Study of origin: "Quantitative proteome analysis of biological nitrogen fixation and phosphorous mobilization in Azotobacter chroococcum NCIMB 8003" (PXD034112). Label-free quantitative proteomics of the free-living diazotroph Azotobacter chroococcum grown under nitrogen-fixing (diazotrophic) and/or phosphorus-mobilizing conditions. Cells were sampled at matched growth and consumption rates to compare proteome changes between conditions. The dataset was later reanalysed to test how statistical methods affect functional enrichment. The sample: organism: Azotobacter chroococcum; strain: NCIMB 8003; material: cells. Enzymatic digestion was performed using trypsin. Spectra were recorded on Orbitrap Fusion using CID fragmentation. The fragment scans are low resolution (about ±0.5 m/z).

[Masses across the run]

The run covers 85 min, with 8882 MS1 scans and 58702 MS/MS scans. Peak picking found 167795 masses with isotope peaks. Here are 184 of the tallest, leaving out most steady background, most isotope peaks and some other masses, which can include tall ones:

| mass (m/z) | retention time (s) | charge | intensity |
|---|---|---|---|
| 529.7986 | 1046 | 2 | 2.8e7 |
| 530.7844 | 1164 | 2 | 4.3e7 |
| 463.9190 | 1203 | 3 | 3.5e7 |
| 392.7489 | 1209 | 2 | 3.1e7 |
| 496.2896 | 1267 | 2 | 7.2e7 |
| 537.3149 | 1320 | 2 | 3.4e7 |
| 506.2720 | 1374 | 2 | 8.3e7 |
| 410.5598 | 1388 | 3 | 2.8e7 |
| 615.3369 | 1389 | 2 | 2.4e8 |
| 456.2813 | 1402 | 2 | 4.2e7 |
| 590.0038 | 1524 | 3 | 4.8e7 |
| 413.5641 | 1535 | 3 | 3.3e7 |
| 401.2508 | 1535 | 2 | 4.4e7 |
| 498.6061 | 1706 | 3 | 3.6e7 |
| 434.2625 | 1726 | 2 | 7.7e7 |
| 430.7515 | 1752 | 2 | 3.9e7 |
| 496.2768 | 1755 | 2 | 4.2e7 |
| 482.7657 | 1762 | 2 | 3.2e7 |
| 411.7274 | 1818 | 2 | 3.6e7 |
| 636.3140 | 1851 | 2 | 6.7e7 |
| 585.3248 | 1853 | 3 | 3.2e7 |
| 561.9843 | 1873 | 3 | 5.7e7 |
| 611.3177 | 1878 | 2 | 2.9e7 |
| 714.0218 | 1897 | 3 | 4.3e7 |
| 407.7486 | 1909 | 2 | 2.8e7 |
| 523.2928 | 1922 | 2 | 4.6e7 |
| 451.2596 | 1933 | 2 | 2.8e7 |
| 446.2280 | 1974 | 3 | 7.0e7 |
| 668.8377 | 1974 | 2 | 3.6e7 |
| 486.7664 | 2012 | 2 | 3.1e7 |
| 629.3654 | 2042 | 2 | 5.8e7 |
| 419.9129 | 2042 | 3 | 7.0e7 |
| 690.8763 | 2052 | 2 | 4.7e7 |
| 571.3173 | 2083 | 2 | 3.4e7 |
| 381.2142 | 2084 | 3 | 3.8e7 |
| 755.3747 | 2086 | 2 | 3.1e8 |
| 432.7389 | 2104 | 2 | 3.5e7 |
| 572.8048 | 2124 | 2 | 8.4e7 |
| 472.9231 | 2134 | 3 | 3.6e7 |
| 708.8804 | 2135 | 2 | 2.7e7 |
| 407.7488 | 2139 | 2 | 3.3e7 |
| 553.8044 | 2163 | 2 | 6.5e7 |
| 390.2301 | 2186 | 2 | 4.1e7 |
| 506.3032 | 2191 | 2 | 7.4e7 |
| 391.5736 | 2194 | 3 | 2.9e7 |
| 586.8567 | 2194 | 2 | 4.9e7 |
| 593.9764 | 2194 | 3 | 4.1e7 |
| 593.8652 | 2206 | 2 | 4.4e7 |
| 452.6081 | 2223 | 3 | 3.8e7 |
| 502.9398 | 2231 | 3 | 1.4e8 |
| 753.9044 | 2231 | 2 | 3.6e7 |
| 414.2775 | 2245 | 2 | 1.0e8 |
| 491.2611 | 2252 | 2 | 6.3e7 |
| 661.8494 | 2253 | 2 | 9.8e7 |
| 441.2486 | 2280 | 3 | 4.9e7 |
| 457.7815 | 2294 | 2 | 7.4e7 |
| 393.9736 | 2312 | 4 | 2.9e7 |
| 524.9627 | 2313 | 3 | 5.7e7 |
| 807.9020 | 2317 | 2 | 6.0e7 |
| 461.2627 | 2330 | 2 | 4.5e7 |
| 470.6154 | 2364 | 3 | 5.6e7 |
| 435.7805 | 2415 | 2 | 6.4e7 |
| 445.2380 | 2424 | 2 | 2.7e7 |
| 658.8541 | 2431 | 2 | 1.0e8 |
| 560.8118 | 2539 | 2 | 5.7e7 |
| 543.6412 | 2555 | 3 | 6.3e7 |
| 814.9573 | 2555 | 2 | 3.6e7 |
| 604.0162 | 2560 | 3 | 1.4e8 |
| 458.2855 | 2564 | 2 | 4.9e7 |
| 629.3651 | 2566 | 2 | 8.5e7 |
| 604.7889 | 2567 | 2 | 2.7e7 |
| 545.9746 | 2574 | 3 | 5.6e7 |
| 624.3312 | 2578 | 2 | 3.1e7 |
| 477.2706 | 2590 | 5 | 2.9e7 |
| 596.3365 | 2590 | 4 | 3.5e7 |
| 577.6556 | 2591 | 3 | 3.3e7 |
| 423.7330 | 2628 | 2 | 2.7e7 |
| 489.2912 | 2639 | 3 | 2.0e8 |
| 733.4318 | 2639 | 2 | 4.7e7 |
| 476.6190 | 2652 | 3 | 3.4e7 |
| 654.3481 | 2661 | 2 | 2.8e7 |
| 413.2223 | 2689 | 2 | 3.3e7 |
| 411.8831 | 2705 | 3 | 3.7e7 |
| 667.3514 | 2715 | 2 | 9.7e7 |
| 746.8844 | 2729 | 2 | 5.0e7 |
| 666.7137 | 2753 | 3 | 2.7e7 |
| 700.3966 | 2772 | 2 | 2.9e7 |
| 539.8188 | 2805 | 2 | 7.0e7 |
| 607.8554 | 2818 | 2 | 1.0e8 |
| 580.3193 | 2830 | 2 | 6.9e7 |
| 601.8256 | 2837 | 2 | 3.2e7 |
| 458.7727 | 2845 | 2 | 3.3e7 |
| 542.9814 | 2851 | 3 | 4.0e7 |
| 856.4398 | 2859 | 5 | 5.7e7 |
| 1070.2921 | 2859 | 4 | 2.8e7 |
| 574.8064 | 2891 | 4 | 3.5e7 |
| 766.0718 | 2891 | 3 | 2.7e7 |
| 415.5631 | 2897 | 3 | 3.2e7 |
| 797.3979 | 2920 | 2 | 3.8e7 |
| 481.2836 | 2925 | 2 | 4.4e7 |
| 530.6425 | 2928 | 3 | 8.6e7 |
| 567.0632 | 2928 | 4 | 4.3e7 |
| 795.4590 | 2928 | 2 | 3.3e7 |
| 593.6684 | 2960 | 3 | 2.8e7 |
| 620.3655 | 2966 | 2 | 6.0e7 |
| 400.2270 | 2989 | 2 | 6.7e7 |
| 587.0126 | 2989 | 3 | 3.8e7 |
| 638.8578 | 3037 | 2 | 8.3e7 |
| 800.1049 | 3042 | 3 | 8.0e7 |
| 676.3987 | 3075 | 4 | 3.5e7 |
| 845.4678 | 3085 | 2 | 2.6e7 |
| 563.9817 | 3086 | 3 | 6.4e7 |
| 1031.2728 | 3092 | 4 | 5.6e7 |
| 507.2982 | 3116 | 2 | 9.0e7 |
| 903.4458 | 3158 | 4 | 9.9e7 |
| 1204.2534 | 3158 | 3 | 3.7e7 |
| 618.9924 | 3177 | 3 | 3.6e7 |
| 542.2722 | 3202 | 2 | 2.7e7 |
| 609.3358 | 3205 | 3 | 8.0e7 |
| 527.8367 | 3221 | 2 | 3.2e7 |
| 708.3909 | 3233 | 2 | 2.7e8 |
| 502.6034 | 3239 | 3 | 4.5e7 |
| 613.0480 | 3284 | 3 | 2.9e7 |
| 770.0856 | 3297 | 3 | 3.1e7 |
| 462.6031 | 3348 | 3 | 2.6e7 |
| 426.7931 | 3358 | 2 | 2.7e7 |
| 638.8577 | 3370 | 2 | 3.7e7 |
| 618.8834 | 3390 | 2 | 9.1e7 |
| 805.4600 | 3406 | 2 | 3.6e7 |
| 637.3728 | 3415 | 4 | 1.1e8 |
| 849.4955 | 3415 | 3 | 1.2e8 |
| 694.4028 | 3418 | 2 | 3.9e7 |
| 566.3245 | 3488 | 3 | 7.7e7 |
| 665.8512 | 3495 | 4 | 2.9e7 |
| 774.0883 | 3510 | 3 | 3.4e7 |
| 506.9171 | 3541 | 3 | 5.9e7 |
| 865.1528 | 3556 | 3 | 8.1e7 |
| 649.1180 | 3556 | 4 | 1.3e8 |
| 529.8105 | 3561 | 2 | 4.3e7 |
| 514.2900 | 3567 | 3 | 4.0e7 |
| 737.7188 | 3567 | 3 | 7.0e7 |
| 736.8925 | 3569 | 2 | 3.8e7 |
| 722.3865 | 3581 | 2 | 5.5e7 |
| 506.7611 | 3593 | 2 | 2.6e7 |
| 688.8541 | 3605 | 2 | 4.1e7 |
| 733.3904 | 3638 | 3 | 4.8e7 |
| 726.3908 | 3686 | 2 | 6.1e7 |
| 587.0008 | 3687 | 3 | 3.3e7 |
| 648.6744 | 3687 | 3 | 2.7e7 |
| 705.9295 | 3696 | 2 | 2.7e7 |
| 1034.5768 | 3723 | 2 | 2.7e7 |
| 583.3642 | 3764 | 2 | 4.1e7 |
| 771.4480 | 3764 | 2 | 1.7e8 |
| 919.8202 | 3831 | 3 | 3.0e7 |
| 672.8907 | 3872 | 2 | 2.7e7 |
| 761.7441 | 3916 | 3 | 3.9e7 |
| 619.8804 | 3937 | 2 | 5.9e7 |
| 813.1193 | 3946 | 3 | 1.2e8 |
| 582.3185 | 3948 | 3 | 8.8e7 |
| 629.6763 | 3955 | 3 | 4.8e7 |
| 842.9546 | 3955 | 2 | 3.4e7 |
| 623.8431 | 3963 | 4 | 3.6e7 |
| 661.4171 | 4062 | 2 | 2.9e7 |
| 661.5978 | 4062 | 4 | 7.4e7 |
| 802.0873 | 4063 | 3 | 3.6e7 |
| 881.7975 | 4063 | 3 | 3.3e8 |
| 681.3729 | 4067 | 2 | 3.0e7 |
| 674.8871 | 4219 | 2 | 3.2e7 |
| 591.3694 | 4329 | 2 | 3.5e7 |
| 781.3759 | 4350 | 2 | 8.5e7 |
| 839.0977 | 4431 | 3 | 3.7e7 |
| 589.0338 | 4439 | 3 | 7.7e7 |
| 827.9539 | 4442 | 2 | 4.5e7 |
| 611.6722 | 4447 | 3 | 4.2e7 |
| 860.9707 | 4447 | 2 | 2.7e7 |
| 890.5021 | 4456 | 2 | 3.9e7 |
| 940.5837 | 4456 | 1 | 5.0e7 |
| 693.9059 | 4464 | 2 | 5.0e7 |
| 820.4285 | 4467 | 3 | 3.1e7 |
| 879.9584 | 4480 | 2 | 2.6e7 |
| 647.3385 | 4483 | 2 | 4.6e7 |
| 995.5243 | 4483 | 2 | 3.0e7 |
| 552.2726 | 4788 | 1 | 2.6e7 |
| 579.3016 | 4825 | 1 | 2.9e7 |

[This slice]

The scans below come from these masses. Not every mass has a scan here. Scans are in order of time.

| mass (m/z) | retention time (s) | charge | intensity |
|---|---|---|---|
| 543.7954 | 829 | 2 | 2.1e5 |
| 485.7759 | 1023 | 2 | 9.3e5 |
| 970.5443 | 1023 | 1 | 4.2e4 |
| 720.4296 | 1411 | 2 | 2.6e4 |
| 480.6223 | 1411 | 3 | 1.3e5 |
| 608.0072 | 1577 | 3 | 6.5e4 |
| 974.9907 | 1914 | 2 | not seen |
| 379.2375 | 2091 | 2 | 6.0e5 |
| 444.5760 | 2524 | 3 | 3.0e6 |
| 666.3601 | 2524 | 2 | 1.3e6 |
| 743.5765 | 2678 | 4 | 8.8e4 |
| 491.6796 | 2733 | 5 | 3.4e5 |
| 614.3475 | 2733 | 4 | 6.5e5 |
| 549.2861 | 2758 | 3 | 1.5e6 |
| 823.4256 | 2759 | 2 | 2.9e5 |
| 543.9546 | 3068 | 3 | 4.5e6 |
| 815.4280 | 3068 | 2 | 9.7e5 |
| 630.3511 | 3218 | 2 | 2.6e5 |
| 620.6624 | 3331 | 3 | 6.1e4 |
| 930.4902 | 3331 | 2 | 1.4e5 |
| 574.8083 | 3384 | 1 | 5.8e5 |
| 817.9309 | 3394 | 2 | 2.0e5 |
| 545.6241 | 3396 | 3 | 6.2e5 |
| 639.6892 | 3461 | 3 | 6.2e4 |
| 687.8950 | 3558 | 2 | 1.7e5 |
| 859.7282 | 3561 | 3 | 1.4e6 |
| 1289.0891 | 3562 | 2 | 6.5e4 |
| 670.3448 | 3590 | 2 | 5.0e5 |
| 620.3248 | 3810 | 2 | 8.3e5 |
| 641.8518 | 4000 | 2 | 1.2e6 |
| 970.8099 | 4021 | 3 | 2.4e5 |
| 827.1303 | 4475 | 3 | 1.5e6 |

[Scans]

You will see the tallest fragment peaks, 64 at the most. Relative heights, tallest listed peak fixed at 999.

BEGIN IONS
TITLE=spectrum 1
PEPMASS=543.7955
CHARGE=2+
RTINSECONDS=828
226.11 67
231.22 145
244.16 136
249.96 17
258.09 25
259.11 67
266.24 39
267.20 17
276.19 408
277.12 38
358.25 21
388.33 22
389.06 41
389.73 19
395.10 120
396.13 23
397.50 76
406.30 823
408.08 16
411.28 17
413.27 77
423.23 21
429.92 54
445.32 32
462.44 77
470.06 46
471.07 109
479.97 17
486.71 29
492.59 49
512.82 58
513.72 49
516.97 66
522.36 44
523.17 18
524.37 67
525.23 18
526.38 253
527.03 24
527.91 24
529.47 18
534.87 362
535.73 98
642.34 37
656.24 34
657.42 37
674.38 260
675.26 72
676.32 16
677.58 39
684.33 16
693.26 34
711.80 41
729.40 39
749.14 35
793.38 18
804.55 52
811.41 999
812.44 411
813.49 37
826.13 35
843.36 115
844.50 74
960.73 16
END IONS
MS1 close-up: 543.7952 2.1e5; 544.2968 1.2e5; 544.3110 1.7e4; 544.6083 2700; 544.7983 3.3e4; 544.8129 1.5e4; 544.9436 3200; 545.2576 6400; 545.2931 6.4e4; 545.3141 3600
What it could be:
- FKHQTSNPK (prob. 99%)
Ions assigned:
y(7)	811.41
y(7) 2+	406.30
y(7) M+1	812.44
b(2)	276.19
precursor-H2O 2+	534.87
y(6)	674.38
y(2)	244.16
b(3)-H2O	395.10
b(7)	843.36
b(8) 2+	471.07
b(3)	413.27
b(7) M+1	844.50
y(6) M+1	675.26
b(2)-NH3	259.11
y(2)-H2O	226.11
b(6)	729.40
b(5)	642.34
y(6)-NH3	657.42
y(4)	445.32
b(2)-H2O	258.09
y(3)	358.25
y(7)-H2O	793.38

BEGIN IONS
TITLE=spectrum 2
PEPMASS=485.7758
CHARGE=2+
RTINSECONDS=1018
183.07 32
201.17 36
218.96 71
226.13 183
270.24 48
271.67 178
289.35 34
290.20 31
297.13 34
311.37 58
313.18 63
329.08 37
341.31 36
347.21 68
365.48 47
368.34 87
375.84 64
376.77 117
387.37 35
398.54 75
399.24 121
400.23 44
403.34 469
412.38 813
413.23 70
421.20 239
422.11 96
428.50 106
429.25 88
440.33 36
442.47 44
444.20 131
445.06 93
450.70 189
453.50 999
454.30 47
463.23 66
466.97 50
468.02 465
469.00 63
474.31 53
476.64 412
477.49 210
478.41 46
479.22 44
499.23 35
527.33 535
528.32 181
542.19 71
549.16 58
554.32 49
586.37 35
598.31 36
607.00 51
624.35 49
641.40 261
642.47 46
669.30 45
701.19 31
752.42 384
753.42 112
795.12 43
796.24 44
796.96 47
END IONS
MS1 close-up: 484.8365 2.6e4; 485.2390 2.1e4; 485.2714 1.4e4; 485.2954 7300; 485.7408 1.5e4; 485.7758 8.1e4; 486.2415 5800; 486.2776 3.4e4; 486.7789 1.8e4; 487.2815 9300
What it could be:
- LREQPKAE (prob. 99%)
Ions assigned:
b(7) 2+	412.38
b(4)	527.33
precursor-H2O 2+	476.64
b(6)	752.42
b(4) M+1	528.32
y(4)	444.20
b(3)	399.24
b(6) 2+	376.77
b(6) M+1	753.42
y(7) 2+	429.25
y(3)	347.21
b(5)	624.35
y(5)-H2O	554.32
b(2)	270.24
b(3) M+1	400.23
y(2)-H2O	201.17
a(4)	499.23

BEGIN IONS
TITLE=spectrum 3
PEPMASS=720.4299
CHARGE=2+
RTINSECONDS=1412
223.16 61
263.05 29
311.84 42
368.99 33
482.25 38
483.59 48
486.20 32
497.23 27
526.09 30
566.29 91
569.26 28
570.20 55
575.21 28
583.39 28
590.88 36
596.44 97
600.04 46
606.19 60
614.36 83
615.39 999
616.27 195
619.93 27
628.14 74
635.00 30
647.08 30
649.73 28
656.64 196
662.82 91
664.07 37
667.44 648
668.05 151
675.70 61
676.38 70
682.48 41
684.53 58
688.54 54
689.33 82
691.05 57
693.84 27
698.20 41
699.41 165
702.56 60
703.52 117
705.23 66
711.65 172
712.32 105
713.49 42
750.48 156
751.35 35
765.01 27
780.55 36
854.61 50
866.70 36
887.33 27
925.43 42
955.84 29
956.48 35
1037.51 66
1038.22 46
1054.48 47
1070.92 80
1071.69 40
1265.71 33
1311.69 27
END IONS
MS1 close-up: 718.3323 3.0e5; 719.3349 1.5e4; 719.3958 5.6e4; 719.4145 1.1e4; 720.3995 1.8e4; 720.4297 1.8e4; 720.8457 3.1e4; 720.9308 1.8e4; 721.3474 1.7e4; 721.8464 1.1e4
What it could be:
- KIKDTGTITLGHR (prob. 90%)
Ions assigned:
a(6)	615.39
y(12) 2+	656.64
precursor-H2O 2+	711.65
precursor-NH3 2+	712.32
y(5)-NH3	566.29
y(8)	854.61
b(10)-NH3	1054.48
y(4)	482.25
b(12)	1265.71
y(5)	583.39
b(5)-NH3	569.26
y(12)	1311.69

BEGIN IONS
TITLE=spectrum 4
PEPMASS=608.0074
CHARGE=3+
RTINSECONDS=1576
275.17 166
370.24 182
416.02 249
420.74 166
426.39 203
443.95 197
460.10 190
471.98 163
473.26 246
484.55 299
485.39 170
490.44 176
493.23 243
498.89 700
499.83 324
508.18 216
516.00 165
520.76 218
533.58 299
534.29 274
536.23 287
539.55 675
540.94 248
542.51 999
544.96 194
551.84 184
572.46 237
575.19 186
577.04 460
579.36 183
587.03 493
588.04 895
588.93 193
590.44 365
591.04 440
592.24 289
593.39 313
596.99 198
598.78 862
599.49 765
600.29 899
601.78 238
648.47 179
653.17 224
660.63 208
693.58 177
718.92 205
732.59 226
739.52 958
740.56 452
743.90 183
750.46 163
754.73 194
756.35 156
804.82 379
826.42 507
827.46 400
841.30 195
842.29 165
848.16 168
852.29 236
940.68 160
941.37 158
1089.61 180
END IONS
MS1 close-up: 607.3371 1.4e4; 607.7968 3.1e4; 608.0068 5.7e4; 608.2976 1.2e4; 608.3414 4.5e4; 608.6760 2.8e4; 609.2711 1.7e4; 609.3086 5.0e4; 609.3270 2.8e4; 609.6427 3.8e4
What it could be:
- KRNQHGFQSPTGPLVR (prob. 45%)
- KRNQHGFQSPTGPIVR (prob. 45%)
Mass alone cannot separate the I and L versions.
Ions assigned for the first candidate:
b(9) 2+	542.51
y(7)	739.52
b(8) 2+	498.89
y(8)	826.42
y(7) M+1	740.56
b(10) 2+	591.04
y(3)-NH3 or y(7) 2+	370.24
y(12) 2+	648.47

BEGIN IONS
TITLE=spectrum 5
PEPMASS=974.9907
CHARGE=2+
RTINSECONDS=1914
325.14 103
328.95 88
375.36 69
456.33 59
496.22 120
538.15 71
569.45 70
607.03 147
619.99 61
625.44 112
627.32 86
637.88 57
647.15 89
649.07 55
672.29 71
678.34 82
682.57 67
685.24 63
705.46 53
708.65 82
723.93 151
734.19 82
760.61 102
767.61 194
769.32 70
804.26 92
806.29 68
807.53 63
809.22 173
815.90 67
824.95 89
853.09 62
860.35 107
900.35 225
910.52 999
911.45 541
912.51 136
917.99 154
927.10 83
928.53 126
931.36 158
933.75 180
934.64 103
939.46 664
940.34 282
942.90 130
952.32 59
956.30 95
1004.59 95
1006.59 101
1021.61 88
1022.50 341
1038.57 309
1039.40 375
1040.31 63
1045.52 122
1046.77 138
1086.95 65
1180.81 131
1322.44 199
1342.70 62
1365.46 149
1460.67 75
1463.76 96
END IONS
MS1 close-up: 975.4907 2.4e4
What it could be:
- SQEAPANAAAQPAGPTPGSAR (prob. 90%)
Ions assigned:
y(10)	910.52
b(11)	1039.40
b(11)-NH3	1022.50
y(11)	1038.57
y(17) 2+	767.61
y(13)	1180.81
b(5)-NH3	496.22
b(11)-H2O or y(11)-NH3	1021.61
b(8)	769.32
y(7)	685.24
b(11) M+1	1040.31

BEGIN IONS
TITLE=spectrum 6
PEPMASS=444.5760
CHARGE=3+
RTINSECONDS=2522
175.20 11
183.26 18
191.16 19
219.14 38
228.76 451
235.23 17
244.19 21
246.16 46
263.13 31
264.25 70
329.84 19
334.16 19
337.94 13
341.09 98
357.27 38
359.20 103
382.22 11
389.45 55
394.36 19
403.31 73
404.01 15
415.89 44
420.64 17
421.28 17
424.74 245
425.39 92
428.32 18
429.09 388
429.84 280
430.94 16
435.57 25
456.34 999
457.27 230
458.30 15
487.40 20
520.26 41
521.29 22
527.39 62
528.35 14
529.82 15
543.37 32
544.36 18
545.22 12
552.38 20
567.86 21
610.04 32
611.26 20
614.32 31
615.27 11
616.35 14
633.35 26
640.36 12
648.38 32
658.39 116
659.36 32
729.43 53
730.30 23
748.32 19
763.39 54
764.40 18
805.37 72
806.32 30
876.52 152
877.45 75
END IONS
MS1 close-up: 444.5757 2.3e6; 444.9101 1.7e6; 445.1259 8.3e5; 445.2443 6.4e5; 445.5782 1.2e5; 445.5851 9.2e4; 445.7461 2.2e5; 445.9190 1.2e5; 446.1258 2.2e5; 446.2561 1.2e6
What it could be:
- LDKGEDFAPLAR (prob. 99%)
Ions assigned:
y(4)	456.34
y(4) 2+	228.76
b(8)-H2O 2+	429.84
y(4) M+1	457.27
b(8)	876.52
b(6)	658.39
y(3)	359.20
b(8) M+1	877.45
b(7) 2+	403.31
b(7)	805.37
y(5) 2+	264.25
y(5)	527.39
y(2)	246.16
b(3)	357.27
b(5)	543.37
b(6) M+1	659.36
y(11) 2+	610.04
b(7) M+1	806.32
y(10) 2+	552.38
y(5) M+1	528.35

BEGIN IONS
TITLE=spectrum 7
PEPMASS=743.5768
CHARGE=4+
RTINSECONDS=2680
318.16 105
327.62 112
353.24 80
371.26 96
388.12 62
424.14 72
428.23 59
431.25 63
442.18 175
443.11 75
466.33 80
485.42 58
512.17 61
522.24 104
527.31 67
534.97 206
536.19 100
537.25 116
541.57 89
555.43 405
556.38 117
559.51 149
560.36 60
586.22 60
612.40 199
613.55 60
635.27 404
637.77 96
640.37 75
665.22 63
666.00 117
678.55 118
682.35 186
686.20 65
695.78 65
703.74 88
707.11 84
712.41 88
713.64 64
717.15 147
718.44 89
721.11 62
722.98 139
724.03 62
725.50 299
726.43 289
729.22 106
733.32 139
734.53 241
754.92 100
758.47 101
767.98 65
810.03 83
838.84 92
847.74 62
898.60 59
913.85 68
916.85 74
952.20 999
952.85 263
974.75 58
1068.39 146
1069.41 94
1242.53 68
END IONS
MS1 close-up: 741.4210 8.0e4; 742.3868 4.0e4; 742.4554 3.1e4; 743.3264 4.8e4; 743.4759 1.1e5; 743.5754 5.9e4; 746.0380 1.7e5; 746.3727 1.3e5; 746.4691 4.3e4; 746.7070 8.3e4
What it could be:
- HVVWC[Carbamidomethyl]QEEPMNQGAWYC[Carbamidomethyl]SQHHMR as its M+1 isotope (prob. 75%)
Ions assigned:
y(15) 2+	952.20
y(15) 3+	635.27
b(8) 2+	534.97
b(5)	682.35
y(11) 2+	717.15
b(8)	1068.39
b(3)-H2O	318.16
b(4)	522.24
b(8) M+1	1069.41
y(17) 3+	721.11

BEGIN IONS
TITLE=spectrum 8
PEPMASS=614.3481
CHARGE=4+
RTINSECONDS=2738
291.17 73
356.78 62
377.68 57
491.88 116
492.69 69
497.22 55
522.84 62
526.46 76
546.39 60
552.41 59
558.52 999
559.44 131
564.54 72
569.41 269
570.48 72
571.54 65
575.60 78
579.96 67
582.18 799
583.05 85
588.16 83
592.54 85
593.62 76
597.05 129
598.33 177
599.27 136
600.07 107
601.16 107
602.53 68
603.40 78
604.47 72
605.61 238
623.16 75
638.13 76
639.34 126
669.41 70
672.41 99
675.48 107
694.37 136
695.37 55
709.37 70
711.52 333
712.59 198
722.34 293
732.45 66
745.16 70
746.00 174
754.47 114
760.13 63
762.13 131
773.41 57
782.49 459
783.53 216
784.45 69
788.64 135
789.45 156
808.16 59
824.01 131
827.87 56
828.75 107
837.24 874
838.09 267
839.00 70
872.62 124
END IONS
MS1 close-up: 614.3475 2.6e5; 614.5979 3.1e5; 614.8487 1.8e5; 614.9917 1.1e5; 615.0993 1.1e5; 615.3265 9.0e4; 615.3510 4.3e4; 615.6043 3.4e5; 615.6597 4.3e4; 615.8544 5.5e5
What it could be:
- ARAELGLAPSTLFKKPEAPADSGK (prob. 90%)
Ions assigned:
y(16) 3+	558.52
y(16) 2+	837.24
y(17) 3+ or b(12)-H2O 2+	582.18
b(8)	782.49
b(7)	711.52
b(21) 3+	722.34
b(8) M+1	783.53
b(7) M+1	712.59
b(6)	598.33
y(13) 2+ or b(7)-NH3	694.37
y(15) 2+	788.64
y(17) 2+	872.62
a(8)	754.47
y(3)	291.17

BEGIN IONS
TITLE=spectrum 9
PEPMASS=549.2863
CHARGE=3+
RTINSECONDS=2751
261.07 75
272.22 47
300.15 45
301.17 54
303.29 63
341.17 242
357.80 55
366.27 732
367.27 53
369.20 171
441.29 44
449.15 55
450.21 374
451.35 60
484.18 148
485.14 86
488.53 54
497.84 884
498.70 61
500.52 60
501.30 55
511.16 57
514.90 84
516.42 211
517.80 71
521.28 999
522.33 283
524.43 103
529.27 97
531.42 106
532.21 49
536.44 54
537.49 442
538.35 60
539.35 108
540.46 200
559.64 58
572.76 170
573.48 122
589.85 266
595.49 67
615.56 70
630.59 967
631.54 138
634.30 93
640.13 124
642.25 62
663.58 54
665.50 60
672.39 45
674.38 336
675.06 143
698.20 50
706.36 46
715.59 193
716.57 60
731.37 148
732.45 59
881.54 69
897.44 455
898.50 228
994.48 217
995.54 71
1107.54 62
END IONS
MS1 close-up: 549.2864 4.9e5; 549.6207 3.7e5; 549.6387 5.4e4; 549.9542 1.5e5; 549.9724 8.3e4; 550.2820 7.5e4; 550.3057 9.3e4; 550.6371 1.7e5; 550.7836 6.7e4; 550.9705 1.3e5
What it could be:
- ESGIDLKGDPLAM[Oxidation]QR (prob. 99%)
Ions assigned:
y(4)	521.28
y(11) 2+	630.59
b(10)-H2O 2+	497.84
y(6) 2+	366.27
b(9)-H2O	897.44
y(3)	450.21
y(4) M+1	522.33
b(12)-H2O 2+	589.85
b(9)-H2O M+1	898.50
b(10)-H2O	994.48
y(9) 2+	516.42
y(13) 2+	715.59
b(4)-H2O	369.20
y(10) 2+	572.76
y(6)	731.37
b(5)-H2O	484.18
y(5)	634.30
b(10)-H2O M+1	995.54
y(2)	303.29
b(11)-H2O	1107.54
y(3) M+1	451.35
y(6) M+1	732.45
b(13) 2+	672.39

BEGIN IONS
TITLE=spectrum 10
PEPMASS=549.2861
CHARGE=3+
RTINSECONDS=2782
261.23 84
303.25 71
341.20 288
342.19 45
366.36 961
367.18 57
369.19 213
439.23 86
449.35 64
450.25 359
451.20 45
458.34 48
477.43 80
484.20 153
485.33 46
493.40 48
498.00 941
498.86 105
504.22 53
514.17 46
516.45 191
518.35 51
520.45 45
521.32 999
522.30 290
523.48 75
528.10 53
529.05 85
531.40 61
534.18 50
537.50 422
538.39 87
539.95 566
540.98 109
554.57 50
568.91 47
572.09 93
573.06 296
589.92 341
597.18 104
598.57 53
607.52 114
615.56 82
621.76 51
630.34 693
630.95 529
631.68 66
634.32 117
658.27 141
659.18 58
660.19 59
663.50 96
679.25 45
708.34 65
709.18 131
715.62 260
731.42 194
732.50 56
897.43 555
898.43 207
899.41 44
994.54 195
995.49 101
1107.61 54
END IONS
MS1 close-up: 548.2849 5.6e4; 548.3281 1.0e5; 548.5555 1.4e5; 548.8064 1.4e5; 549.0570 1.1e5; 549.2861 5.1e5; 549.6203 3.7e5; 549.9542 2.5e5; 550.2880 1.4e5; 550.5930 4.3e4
The same precursor as scan 9. Shared peaks include that scan's y(4), y(5), y(6), y(6) 2+, y(9) 2+, y(10) 2+, y(11) 2+ and y(13) 2+.
What it could be:
- ESGIDLKGDPLAM[Oxidation]QR (prob. 99%)
Ions assigned:
y(4)	521.32
y(6) 2+	366.36
b(10)-H2O 2+	498.00
y(11) 2+	630.34
b(9)-H2O	897.43
y(3)	450.25
b(12)-H2O 2+	589.92
y(10) 2+	573.06
y(4) M+1	522.30
y(13) 2+	715.62
b(4)-H2O	369.19
b(9)-H2O M+1	898.43
b(10)-H2O	994.54
y(6)	731.42
y(9) 2+	516.45
b(5)-H2O	484.20
y(5)	634.32
b(6)-H2O	597.18
b(10)-H2O M+1	995.49
b(13)-H2O 2+	663.50
y(4) 2+	261.23
b(6)	615.56
y(2)	303.25
y(6) M+1	732.50
b(11)-H2O	1107.61
y(4)-NH3	504.22
b(5)-H2O M+1	485.33
y(3) M+1	451.20

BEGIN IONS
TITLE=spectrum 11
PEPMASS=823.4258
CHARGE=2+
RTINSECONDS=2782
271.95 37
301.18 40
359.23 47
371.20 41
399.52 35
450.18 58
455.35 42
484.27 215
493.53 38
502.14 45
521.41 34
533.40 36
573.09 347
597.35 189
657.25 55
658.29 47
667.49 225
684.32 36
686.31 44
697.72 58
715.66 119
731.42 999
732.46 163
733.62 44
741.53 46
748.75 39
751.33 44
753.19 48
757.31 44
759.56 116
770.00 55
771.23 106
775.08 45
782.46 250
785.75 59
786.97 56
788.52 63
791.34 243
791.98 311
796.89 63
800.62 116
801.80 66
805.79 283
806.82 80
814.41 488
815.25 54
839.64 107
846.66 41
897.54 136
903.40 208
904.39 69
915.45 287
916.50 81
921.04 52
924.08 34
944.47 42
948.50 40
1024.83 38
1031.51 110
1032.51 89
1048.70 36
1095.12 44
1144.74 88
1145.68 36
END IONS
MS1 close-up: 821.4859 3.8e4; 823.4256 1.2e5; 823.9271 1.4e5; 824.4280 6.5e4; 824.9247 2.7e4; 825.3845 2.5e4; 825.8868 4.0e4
Same neutral mass as scan 9, in a different charge state. Shared peaks include that scan's y(3), y(4), y(6), y(10) 2+ and y(13) 2+.
What it could be:
- ESGIDLKGDPLAM[Oxidation]QR (prob. 99%)
Ions assigned:
y(6)	731.42
precursor-H2O 2+	814.41
y(10) 2+	573.09
b(9)	915.45
b(8)-H2O	782.46
b(5)-H2O	484.27
y(8)	903.40
b(6)-H2O	597.35
y(6) M+1	732.46
b(9)-H2O	897.54
y(13) 2+	715.66
y(9)	1031.51
y(9) M+1	1032.51
y(10)	1144.74
b(9) M+1	916.50
y(8) M+1	904.39
y(3)	450.18
a(4)	359.23
b(5)	502.14
y(10) M+1	1145.68
y(4)	521.41

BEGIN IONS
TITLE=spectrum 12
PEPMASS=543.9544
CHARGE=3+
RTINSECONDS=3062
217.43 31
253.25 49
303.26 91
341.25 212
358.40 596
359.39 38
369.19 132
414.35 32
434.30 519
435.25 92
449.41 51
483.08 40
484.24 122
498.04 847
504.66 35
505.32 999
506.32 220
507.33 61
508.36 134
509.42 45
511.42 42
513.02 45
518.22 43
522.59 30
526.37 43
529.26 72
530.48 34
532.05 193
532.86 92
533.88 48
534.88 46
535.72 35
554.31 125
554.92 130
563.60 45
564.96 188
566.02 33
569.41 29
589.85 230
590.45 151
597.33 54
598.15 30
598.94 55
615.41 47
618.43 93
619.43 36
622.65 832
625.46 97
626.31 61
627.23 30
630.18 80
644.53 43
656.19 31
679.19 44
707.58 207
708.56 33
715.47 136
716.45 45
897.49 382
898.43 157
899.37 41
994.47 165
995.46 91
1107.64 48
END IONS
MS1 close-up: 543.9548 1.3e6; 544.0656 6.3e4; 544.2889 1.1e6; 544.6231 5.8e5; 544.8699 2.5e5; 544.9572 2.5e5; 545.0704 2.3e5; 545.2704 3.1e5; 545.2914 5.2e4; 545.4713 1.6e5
Against scan 10, the neutral mass is about 16.00 Da lighter. Recurring here: that scan's b(6) and y(2). Shifted by that mass, divided by the ion's charge: scan 10's y(3) to 434.30, y(4) to 505.32, y(4) 2+ to 253.25, y(5) to 618.43, y(6) to 715.47.
What it could be:
- ESGIDLKGDPLAMQR (prob. 99%)
Ions assigned:
y(4)	505.32
b(10)-H2O 2+	498.04
y(11) 2+	622.65
y(6) 2+	358.40
y(3)	434.30
b(9)-H2O	897.49
b(12)-H2O 2+	589.85
y(4) M+1	506.32
y(13) 2+	707.58
y(10) 2+	564.96
b(10)-H2O	994.47
b(9)-H2O M+1	898.43
y(6)	715.47
y(9) 2+	508.36
b(4)-H2O	369.19
b(11)-H2O 2+	554.31
b(5)-H2O	484.24
y(5)	618.43
y(3) M+1	435.25
y(2)	303.26
b(10)-H2O M+1	995.46
b(12) 2+	598.94
b(6)-H2O	597.33
y(4) 2+	253.25
b(11)-H2O	1107.64
b(6)	615.41
b(11) 2+	563.60
y(6) M+1	716.45
y(12) 2+	679.19
y(5) M+1	619.43

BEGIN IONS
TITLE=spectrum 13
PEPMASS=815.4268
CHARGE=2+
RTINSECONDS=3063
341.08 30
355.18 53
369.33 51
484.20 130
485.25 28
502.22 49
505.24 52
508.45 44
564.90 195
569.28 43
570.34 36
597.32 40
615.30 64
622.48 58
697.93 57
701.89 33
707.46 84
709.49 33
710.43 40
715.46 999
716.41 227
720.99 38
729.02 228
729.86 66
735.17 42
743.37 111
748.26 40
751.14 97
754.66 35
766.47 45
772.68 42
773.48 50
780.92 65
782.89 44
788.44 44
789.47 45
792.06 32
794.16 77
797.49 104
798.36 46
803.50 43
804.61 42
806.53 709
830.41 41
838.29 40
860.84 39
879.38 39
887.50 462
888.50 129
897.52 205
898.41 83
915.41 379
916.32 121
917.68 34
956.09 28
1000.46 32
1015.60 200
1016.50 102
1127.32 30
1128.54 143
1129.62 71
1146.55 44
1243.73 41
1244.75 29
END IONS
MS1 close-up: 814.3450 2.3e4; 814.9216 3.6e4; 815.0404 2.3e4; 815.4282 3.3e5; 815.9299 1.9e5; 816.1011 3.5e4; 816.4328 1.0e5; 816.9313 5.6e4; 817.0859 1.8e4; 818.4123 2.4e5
Same neutral mass as scan 12, in a different charge state and at about the same time. Shared peaks include that scan's b(6), y(4), y(6), y(10) 2+ and y(13) 2+.
What it could be:
- ESGIDLKGDPLAMQR (prob. 99%)
Ions assigned:
y(6)	715.46
precursor-H2O 2+	806.53
y(8)	887.50
b(9)	915.41
y(6) M+1	716.41
b(9)-H2O	897.52
y(9)	1015.60
y(10) 2+	564.90
y(10)	1128.54
b(5)-H2O	484.20
y(8) M+1	888.50
b(9) M+1	916.32
b(7)	743.37
y(9) M+1	1016.50
y(14) 2+	751.14
y(13) 2+	707.46
y(10) M+1	1129.62
b(6)	615.30
y(4)	505.24
b(5)	502.22
y(7)	830.41
y(11)	1243.73
b(6)-H2O	597.32
y(11) M+1	1244.75
b(5)-H2O M+1	485.25

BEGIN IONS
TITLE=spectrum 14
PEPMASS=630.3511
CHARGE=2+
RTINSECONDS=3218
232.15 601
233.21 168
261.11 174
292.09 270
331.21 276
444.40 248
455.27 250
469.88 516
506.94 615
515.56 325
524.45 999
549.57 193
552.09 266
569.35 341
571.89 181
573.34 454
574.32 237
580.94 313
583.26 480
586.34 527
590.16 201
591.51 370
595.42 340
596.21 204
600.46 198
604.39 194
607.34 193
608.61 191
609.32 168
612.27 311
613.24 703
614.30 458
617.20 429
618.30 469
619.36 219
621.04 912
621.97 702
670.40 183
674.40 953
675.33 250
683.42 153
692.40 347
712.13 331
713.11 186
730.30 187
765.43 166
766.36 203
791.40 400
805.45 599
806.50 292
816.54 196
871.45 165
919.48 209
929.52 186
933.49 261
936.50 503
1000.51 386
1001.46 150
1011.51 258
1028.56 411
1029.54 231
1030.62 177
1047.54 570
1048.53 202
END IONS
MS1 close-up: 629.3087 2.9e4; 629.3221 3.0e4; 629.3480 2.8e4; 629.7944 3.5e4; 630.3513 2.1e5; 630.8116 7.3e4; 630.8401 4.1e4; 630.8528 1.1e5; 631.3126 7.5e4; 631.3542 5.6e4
What it could be:
- VLNQMTELVGR (prob. 99%)
Ions assigned:
y(9) 2+	524.45
y(6)	674.40
y(2)	232.15
y(7)	805.45
y(9)	1047.54
b(5)	586.34
y(5)	573.34
b(9)	1028.56
y(10) 2+	580.94
y(7) M+1	806.50
y(3)	331.21
y(8)	933.49
b(9)-NH3	1011.51
b(4)	455.27
y(6) M+1	675.33
y(4)	444.40
y(9) M+1	1048.53
b(7)	816.54
b(8)	929.52
b(6)-NH3	670.40

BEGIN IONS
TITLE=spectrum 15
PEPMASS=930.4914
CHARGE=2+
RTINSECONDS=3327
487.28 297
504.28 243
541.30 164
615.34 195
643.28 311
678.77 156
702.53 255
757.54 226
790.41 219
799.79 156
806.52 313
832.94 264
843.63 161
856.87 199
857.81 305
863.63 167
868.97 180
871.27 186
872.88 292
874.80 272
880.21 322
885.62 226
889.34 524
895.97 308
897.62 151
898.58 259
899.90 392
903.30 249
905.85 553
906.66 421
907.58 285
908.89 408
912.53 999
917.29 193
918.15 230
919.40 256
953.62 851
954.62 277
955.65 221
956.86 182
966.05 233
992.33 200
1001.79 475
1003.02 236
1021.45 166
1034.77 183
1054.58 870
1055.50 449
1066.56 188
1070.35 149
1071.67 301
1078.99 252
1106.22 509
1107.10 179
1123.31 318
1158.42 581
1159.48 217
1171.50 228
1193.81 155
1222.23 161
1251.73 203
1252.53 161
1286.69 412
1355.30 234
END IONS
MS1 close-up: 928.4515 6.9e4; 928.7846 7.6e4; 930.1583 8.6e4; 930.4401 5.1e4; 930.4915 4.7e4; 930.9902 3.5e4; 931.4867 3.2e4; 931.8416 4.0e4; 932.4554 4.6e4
What it could be:
- M[Oxidation]GQQLTMTPQLQQAIR (prob. 85%)
Ions assigned:
y(9)	1054.58
y(8)	953.62
y(9) M+1	1055.50
y(11)	1286.69
b(7)	806.52
y(4)	487.28
y(8) M+1	954.62
y(5)	615.34

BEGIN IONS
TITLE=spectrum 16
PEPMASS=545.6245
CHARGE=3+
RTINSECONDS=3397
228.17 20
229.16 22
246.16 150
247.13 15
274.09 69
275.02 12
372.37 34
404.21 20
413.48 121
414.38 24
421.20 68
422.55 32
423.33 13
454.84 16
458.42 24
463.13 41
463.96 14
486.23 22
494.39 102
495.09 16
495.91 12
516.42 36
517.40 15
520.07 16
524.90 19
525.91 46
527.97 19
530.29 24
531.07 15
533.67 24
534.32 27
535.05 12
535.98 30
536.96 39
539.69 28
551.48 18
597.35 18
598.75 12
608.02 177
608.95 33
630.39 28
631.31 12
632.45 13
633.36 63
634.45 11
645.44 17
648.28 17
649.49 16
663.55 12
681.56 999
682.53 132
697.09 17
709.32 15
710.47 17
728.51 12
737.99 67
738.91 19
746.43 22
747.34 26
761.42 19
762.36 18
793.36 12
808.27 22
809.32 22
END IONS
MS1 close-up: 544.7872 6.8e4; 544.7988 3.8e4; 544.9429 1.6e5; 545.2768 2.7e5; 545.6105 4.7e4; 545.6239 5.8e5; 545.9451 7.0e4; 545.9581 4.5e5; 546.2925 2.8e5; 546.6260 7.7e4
What it could be:
- C[Carbamidomethyl]LFINPEKFNPAGK (prob. 99%)
Ions assigned:
y(12) 2+	681.56
y(11) 2+	608.02
a(2)	246.16
y(9) 2+	494.39
b(2)	274.09
b(3)	421.20
y(13) 2+	737.99
y(6)	633.36
b(5)-H2O	630.39
b(4)	534.32
y(5)	486.23
b(5)-H2O M+1	631.31
y(6) M+1	634.45

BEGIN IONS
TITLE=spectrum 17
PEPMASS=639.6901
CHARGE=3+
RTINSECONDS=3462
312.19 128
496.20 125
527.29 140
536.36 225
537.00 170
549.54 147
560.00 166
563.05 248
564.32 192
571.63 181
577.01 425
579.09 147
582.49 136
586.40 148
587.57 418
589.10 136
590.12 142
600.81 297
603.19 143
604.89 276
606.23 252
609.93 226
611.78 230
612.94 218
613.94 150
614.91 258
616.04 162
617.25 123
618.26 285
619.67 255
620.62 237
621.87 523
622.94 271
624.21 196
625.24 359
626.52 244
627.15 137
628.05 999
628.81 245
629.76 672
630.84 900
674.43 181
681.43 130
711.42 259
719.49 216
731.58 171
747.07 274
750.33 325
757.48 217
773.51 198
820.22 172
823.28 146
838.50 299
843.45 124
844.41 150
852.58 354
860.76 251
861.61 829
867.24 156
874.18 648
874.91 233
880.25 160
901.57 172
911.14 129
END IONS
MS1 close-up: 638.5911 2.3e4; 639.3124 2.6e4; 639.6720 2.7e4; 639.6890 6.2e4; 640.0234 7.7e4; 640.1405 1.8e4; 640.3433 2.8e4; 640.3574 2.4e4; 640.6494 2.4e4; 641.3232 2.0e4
What it could be: no reliable match

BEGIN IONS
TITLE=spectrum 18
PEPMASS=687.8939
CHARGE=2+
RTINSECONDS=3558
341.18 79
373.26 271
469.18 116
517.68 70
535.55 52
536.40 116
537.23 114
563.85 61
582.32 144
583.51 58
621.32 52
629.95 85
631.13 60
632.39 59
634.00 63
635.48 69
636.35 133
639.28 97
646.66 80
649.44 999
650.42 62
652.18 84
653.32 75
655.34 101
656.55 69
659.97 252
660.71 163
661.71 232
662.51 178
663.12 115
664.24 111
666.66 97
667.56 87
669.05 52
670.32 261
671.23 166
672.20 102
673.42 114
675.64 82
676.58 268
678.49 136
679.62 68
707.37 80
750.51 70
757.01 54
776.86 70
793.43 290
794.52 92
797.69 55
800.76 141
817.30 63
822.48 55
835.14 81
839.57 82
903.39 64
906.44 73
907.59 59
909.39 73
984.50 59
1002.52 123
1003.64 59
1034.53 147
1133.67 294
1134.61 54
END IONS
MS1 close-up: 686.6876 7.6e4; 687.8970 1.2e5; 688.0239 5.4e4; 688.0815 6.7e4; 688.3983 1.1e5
What it could be:
- IQVQLGSLYPEK (prob. 99%)
Ions assigned:
y(5)	649.44
y(10)	1133.67
y(7)	793.43
y(3)	373.26
y(9)	1034.53
b(5)	582.32
b(9)	1002.52
y(4)	536.40
b(4)	469.18
b(6)	639.28
y(7) M+1	794.52
b(8)	839.57
b(3)	341.18
y(8)	906.44
y(5) M+1	650.42
b(9)-H2O	984.50
y(5)-NH3	632.39
b(9) M+1	1003.64
b(5) M+1	583.51
b(8)-NH3	822.48
y(10) M+1	1134.61
b(6)-H2O	621.32

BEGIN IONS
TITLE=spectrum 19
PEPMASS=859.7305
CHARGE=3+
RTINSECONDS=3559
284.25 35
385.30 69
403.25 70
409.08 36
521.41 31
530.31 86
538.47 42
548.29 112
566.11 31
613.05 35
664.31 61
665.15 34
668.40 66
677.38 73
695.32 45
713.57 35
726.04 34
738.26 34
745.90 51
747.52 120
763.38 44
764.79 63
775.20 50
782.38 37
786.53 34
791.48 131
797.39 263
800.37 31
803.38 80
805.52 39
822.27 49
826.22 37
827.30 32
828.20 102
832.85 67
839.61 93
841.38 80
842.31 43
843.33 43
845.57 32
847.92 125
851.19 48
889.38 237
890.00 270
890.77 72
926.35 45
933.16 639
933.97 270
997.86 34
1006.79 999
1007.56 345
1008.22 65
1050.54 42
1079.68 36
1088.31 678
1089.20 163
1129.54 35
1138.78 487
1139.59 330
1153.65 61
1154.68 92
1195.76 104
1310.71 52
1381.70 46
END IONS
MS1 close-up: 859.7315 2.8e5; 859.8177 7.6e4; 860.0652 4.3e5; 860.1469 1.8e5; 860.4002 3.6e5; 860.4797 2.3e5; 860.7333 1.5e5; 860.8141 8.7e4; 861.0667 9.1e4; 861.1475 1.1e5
What it could be:
- TSLTYFSGDDIDAAGSDNKEWER (prob. 90%)
Ions assigned:
y(18) 2+	1006.79
y(19) 2+	1088.31
y(17) 2+	933.16
y(20) 2+	1138.78
y(21) 3+	797.39
y(16) 2+	889.38
y(5)	747.52
b(5)-H2O	548.29
y(14)-H2O 3+ or y(14)-NH3 3+	530.31
y(14) 2+	803.38
b(4)	403.25
b(4)-H2O	385.30
y(13) 2+	745.90
b(6)-H2O	695.32
y(6)-H2O	843.33
b(7)-H2O	782.38
b(3)-H2O	284.25
b(5)	566.11
b(7)	800.37

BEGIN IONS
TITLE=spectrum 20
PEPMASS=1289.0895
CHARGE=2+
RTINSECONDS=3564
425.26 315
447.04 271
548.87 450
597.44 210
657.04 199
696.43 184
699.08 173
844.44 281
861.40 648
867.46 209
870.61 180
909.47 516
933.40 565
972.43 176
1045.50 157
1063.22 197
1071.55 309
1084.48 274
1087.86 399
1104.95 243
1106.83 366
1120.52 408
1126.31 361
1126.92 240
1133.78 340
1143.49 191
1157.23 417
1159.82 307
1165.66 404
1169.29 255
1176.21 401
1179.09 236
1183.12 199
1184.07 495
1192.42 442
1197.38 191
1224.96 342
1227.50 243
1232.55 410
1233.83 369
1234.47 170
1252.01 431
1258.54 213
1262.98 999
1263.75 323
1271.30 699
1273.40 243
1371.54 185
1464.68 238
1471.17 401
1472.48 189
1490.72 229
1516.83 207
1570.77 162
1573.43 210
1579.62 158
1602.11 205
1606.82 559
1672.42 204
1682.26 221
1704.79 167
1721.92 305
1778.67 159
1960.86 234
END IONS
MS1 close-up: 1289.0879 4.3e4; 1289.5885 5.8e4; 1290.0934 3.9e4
What it could be:
- TSLTYFSGDDIDAAGSDNKEWER (prob. 90%)
Ions assigned:
y(11)	1262.98
y(17) 2+	933.40
y(9)	1120.52
y(6)-NH3	844.44
y(13)	1490.72
b(16)	1602.11
b(9)	972.43
y(8)-H2O	1045.50

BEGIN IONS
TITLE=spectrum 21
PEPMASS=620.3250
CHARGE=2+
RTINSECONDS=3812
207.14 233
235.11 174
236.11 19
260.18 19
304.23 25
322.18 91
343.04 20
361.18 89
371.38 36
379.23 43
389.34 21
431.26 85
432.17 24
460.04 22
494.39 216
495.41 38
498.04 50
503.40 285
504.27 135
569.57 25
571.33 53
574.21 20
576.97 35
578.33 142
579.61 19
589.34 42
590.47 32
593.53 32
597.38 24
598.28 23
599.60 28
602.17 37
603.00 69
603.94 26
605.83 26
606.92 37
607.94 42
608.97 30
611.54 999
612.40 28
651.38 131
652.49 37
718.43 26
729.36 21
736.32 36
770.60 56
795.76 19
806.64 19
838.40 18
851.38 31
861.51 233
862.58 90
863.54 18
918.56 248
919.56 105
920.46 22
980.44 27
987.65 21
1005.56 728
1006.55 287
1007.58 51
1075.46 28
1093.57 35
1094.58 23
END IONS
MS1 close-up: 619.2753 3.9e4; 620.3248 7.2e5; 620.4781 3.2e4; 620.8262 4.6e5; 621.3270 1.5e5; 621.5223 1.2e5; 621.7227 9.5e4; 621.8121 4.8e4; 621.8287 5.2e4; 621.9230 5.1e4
What it could be:
- SFSGPIFDEIK (prob. 99%)
Ions assigned:
precursor-H2O 2+	611.54
y(9)	1005.56
y(9) M+1	1006.55
y(9) 2+	503.40
y(8)	918.56
a(2)	207.14
y(7)	861.51
y(9)-H2O 2+	494.39
b(2)	235.11
y(4)	504.27
y(5)	651.38
y(8) M+1	919.56
b(3)	322.18
y(7) M+1	862.58
b(4)-H2O	361.18
y(7) 2+	431.26
b(6)-H2O	571.33
b(4)	379.23
b(6)	589.34
y(5) M+1	652.49
b(7)	736.32
y(10) 2+	576.97
b(10)	1093.57
b(8)	851.38
b(10)-H2O	1075.46
b(9)	980.44
b(7)-H2O	718.43
b(3)-H2O	304.23
b(10) M+1	1094.58
y(3)	389.34
y(9)-H2O	987.65
y(2)	260.18

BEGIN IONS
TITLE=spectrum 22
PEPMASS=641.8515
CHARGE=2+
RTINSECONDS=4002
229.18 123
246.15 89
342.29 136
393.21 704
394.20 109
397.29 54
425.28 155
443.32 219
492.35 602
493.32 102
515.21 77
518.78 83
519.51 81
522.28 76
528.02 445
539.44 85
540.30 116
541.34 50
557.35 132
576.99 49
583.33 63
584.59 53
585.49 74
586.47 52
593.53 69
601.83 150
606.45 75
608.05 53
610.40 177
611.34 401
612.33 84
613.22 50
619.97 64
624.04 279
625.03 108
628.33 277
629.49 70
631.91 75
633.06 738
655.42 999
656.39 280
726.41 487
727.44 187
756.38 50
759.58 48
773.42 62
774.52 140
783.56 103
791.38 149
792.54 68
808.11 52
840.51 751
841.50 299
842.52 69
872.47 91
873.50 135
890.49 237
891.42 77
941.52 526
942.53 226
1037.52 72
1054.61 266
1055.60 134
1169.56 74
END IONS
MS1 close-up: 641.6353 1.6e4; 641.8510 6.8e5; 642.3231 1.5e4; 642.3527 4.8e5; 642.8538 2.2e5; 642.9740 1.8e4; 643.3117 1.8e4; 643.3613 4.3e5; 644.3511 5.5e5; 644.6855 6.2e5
What it could be:
- IDLTNAYVFAR (prob. 99%)
Ions assigned:
y(5)	655.42
y(7)	840.51
precursor-H2O 2+	633.06
y(3)	393.21
y(4)	492.35
y(8)	941.52
y(6)	726.41
y(9) 2+	528.02
b(6)-NH3	611.34
y(7) M+1	841.50
y(5) M+1	656.39
b(6)	628.33
y(9)	1054.61
b(8)	890.49
y(8) M+1	942.53
b(4)	443.32
y(6) M+1	727.44
b(6)-H2O	610.40
b(4)-H2O	425.28
b(7)	791.38
b(3)	342.29
b(8)-NH3	873.50
y(9) M+1	1055.60
b(5)	557.35
b(2)	229.18
b(5)-NH3	540.30
y(3) M+1	394.20
y(4) M+1	493.32
b(8)-H2O	872.47
y(2)	246.15
b(6)-NH3 M+1	612.33
y(9)-H2O 2+	518.78
b(8) M+1	891.42
y(10)	1169.56
y(10) 2+	585.49
b(9)	1037.52
b(6) M+1	629.49
b(7) M+1	792.54
b(7)-H2O	773.42
b(5)-NH3 M+1	541.34

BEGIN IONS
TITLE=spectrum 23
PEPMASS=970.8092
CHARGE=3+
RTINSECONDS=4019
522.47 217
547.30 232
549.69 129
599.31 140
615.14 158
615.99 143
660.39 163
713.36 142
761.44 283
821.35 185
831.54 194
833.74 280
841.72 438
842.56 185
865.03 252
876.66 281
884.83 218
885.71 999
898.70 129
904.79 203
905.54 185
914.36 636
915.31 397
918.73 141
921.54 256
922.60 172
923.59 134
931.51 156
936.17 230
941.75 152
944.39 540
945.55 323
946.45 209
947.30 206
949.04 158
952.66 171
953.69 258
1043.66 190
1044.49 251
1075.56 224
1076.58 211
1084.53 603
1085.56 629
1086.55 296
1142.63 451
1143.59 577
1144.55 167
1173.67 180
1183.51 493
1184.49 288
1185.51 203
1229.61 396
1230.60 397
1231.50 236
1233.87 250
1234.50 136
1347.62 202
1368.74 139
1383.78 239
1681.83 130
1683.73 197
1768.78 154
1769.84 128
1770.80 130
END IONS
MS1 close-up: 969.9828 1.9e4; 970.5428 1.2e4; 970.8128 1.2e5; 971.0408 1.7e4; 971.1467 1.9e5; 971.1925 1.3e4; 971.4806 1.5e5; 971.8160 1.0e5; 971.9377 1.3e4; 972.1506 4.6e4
What it could be:
- M[Oxidation]DRPEWIVVSPTDGQVYC[Carbamidomethyl]TLTNNAK (prob. 98%)
Ions assigned:
b(16) 2+	914.36
y(9)	1084.53
b(7)	944.39
y(10)	1183.51
b(9)	1142.63
y(15) 2+	841.72
b(10)	1229.61
b(7) M+1	945.55
y(10) M+1	1184.49
y(7)	761.44
y(8)	921.54
y(5)	547.30
b(18) 2+	1075.56
y(16) 2+	884.83
b(8) 2+	522.47
b(8)	1043.66
b(20)-H2O 2+	1173.67
y(8) M+1	922.60
y(6)	660.39
y(16)	1768.78
y(12)	1368.74
y(15)	1681.83
y(16) M+1	1769.84

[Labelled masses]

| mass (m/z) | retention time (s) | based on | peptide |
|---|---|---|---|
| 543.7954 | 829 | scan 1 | FKHQTSNPK |
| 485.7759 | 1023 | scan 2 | LREQPKAE |
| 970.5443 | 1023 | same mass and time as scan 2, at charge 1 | LREQPKAE |
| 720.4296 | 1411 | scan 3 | KIKDTGTITLGHR |
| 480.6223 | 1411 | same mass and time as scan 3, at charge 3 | KIKDTGTITLGHR |
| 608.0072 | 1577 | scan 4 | KRNQHGFQSPTGPLVR (I or L uncertain) |
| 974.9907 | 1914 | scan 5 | SQEAPANAAAQPAGPTPGSAR |
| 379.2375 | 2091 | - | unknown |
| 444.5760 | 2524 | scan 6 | LDKGEDFAPLAR |
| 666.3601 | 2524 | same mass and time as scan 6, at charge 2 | LDKGEDFAPLAR |
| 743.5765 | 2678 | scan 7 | HVVWC[Carbamidomethyl]QEEPMNQGAWYC[Carbamidomethyl]SQHHMR as its M+1 isotope (uncertain) |
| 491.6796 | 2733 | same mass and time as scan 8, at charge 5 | ARAELGLAPSTLFKKPEAPADSGK |
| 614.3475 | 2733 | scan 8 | ARAELGLAPSTLFKKPEAPADSGK |
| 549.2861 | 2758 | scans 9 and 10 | ESGIDLKGDPLAM[Oxidation]QR |
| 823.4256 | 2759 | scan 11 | ESGIDLKGDPLAM[Oxidation]QR |
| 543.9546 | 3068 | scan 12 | ESGIDLKGDPLAMQR |
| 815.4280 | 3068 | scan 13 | ESGIDLKGDPLAMQR |
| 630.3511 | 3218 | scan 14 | VLNQMTELVGR |
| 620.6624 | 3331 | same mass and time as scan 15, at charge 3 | M[Oxidation]GQQLTMTPQLQQAIR |
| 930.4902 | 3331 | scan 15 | M[Oxidation]GQQLTMTPQLQQAIR |
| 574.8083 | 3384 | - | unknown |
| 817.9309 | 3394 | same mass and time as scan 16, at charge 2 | C[Carbamidomethyl]LFINPEKFNPAGK |
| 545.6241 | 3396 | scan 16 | C[Carbamidomethyl]LFINPEKFNPAGK |
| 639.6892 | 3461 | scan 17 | unknown |
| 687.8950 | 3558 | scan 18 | IQVQLGSLYPEK |
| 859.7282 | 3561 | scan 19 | TSLTYFSGDDIDAAGSDNKEWER |
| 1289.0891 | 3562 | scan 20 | TSLTYFSGDDIDAAGSDNKEWER |
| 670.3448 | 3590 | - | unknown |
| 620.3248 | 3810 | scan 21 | SFSGPIFDEIK |
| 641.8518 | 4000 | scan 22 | IDLTNAYVFAR |
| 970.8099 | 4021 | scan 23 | M[Oxidation]DRPEWIVVSPTDGQVYC[Carbamidomethyl]TLTNNAK |
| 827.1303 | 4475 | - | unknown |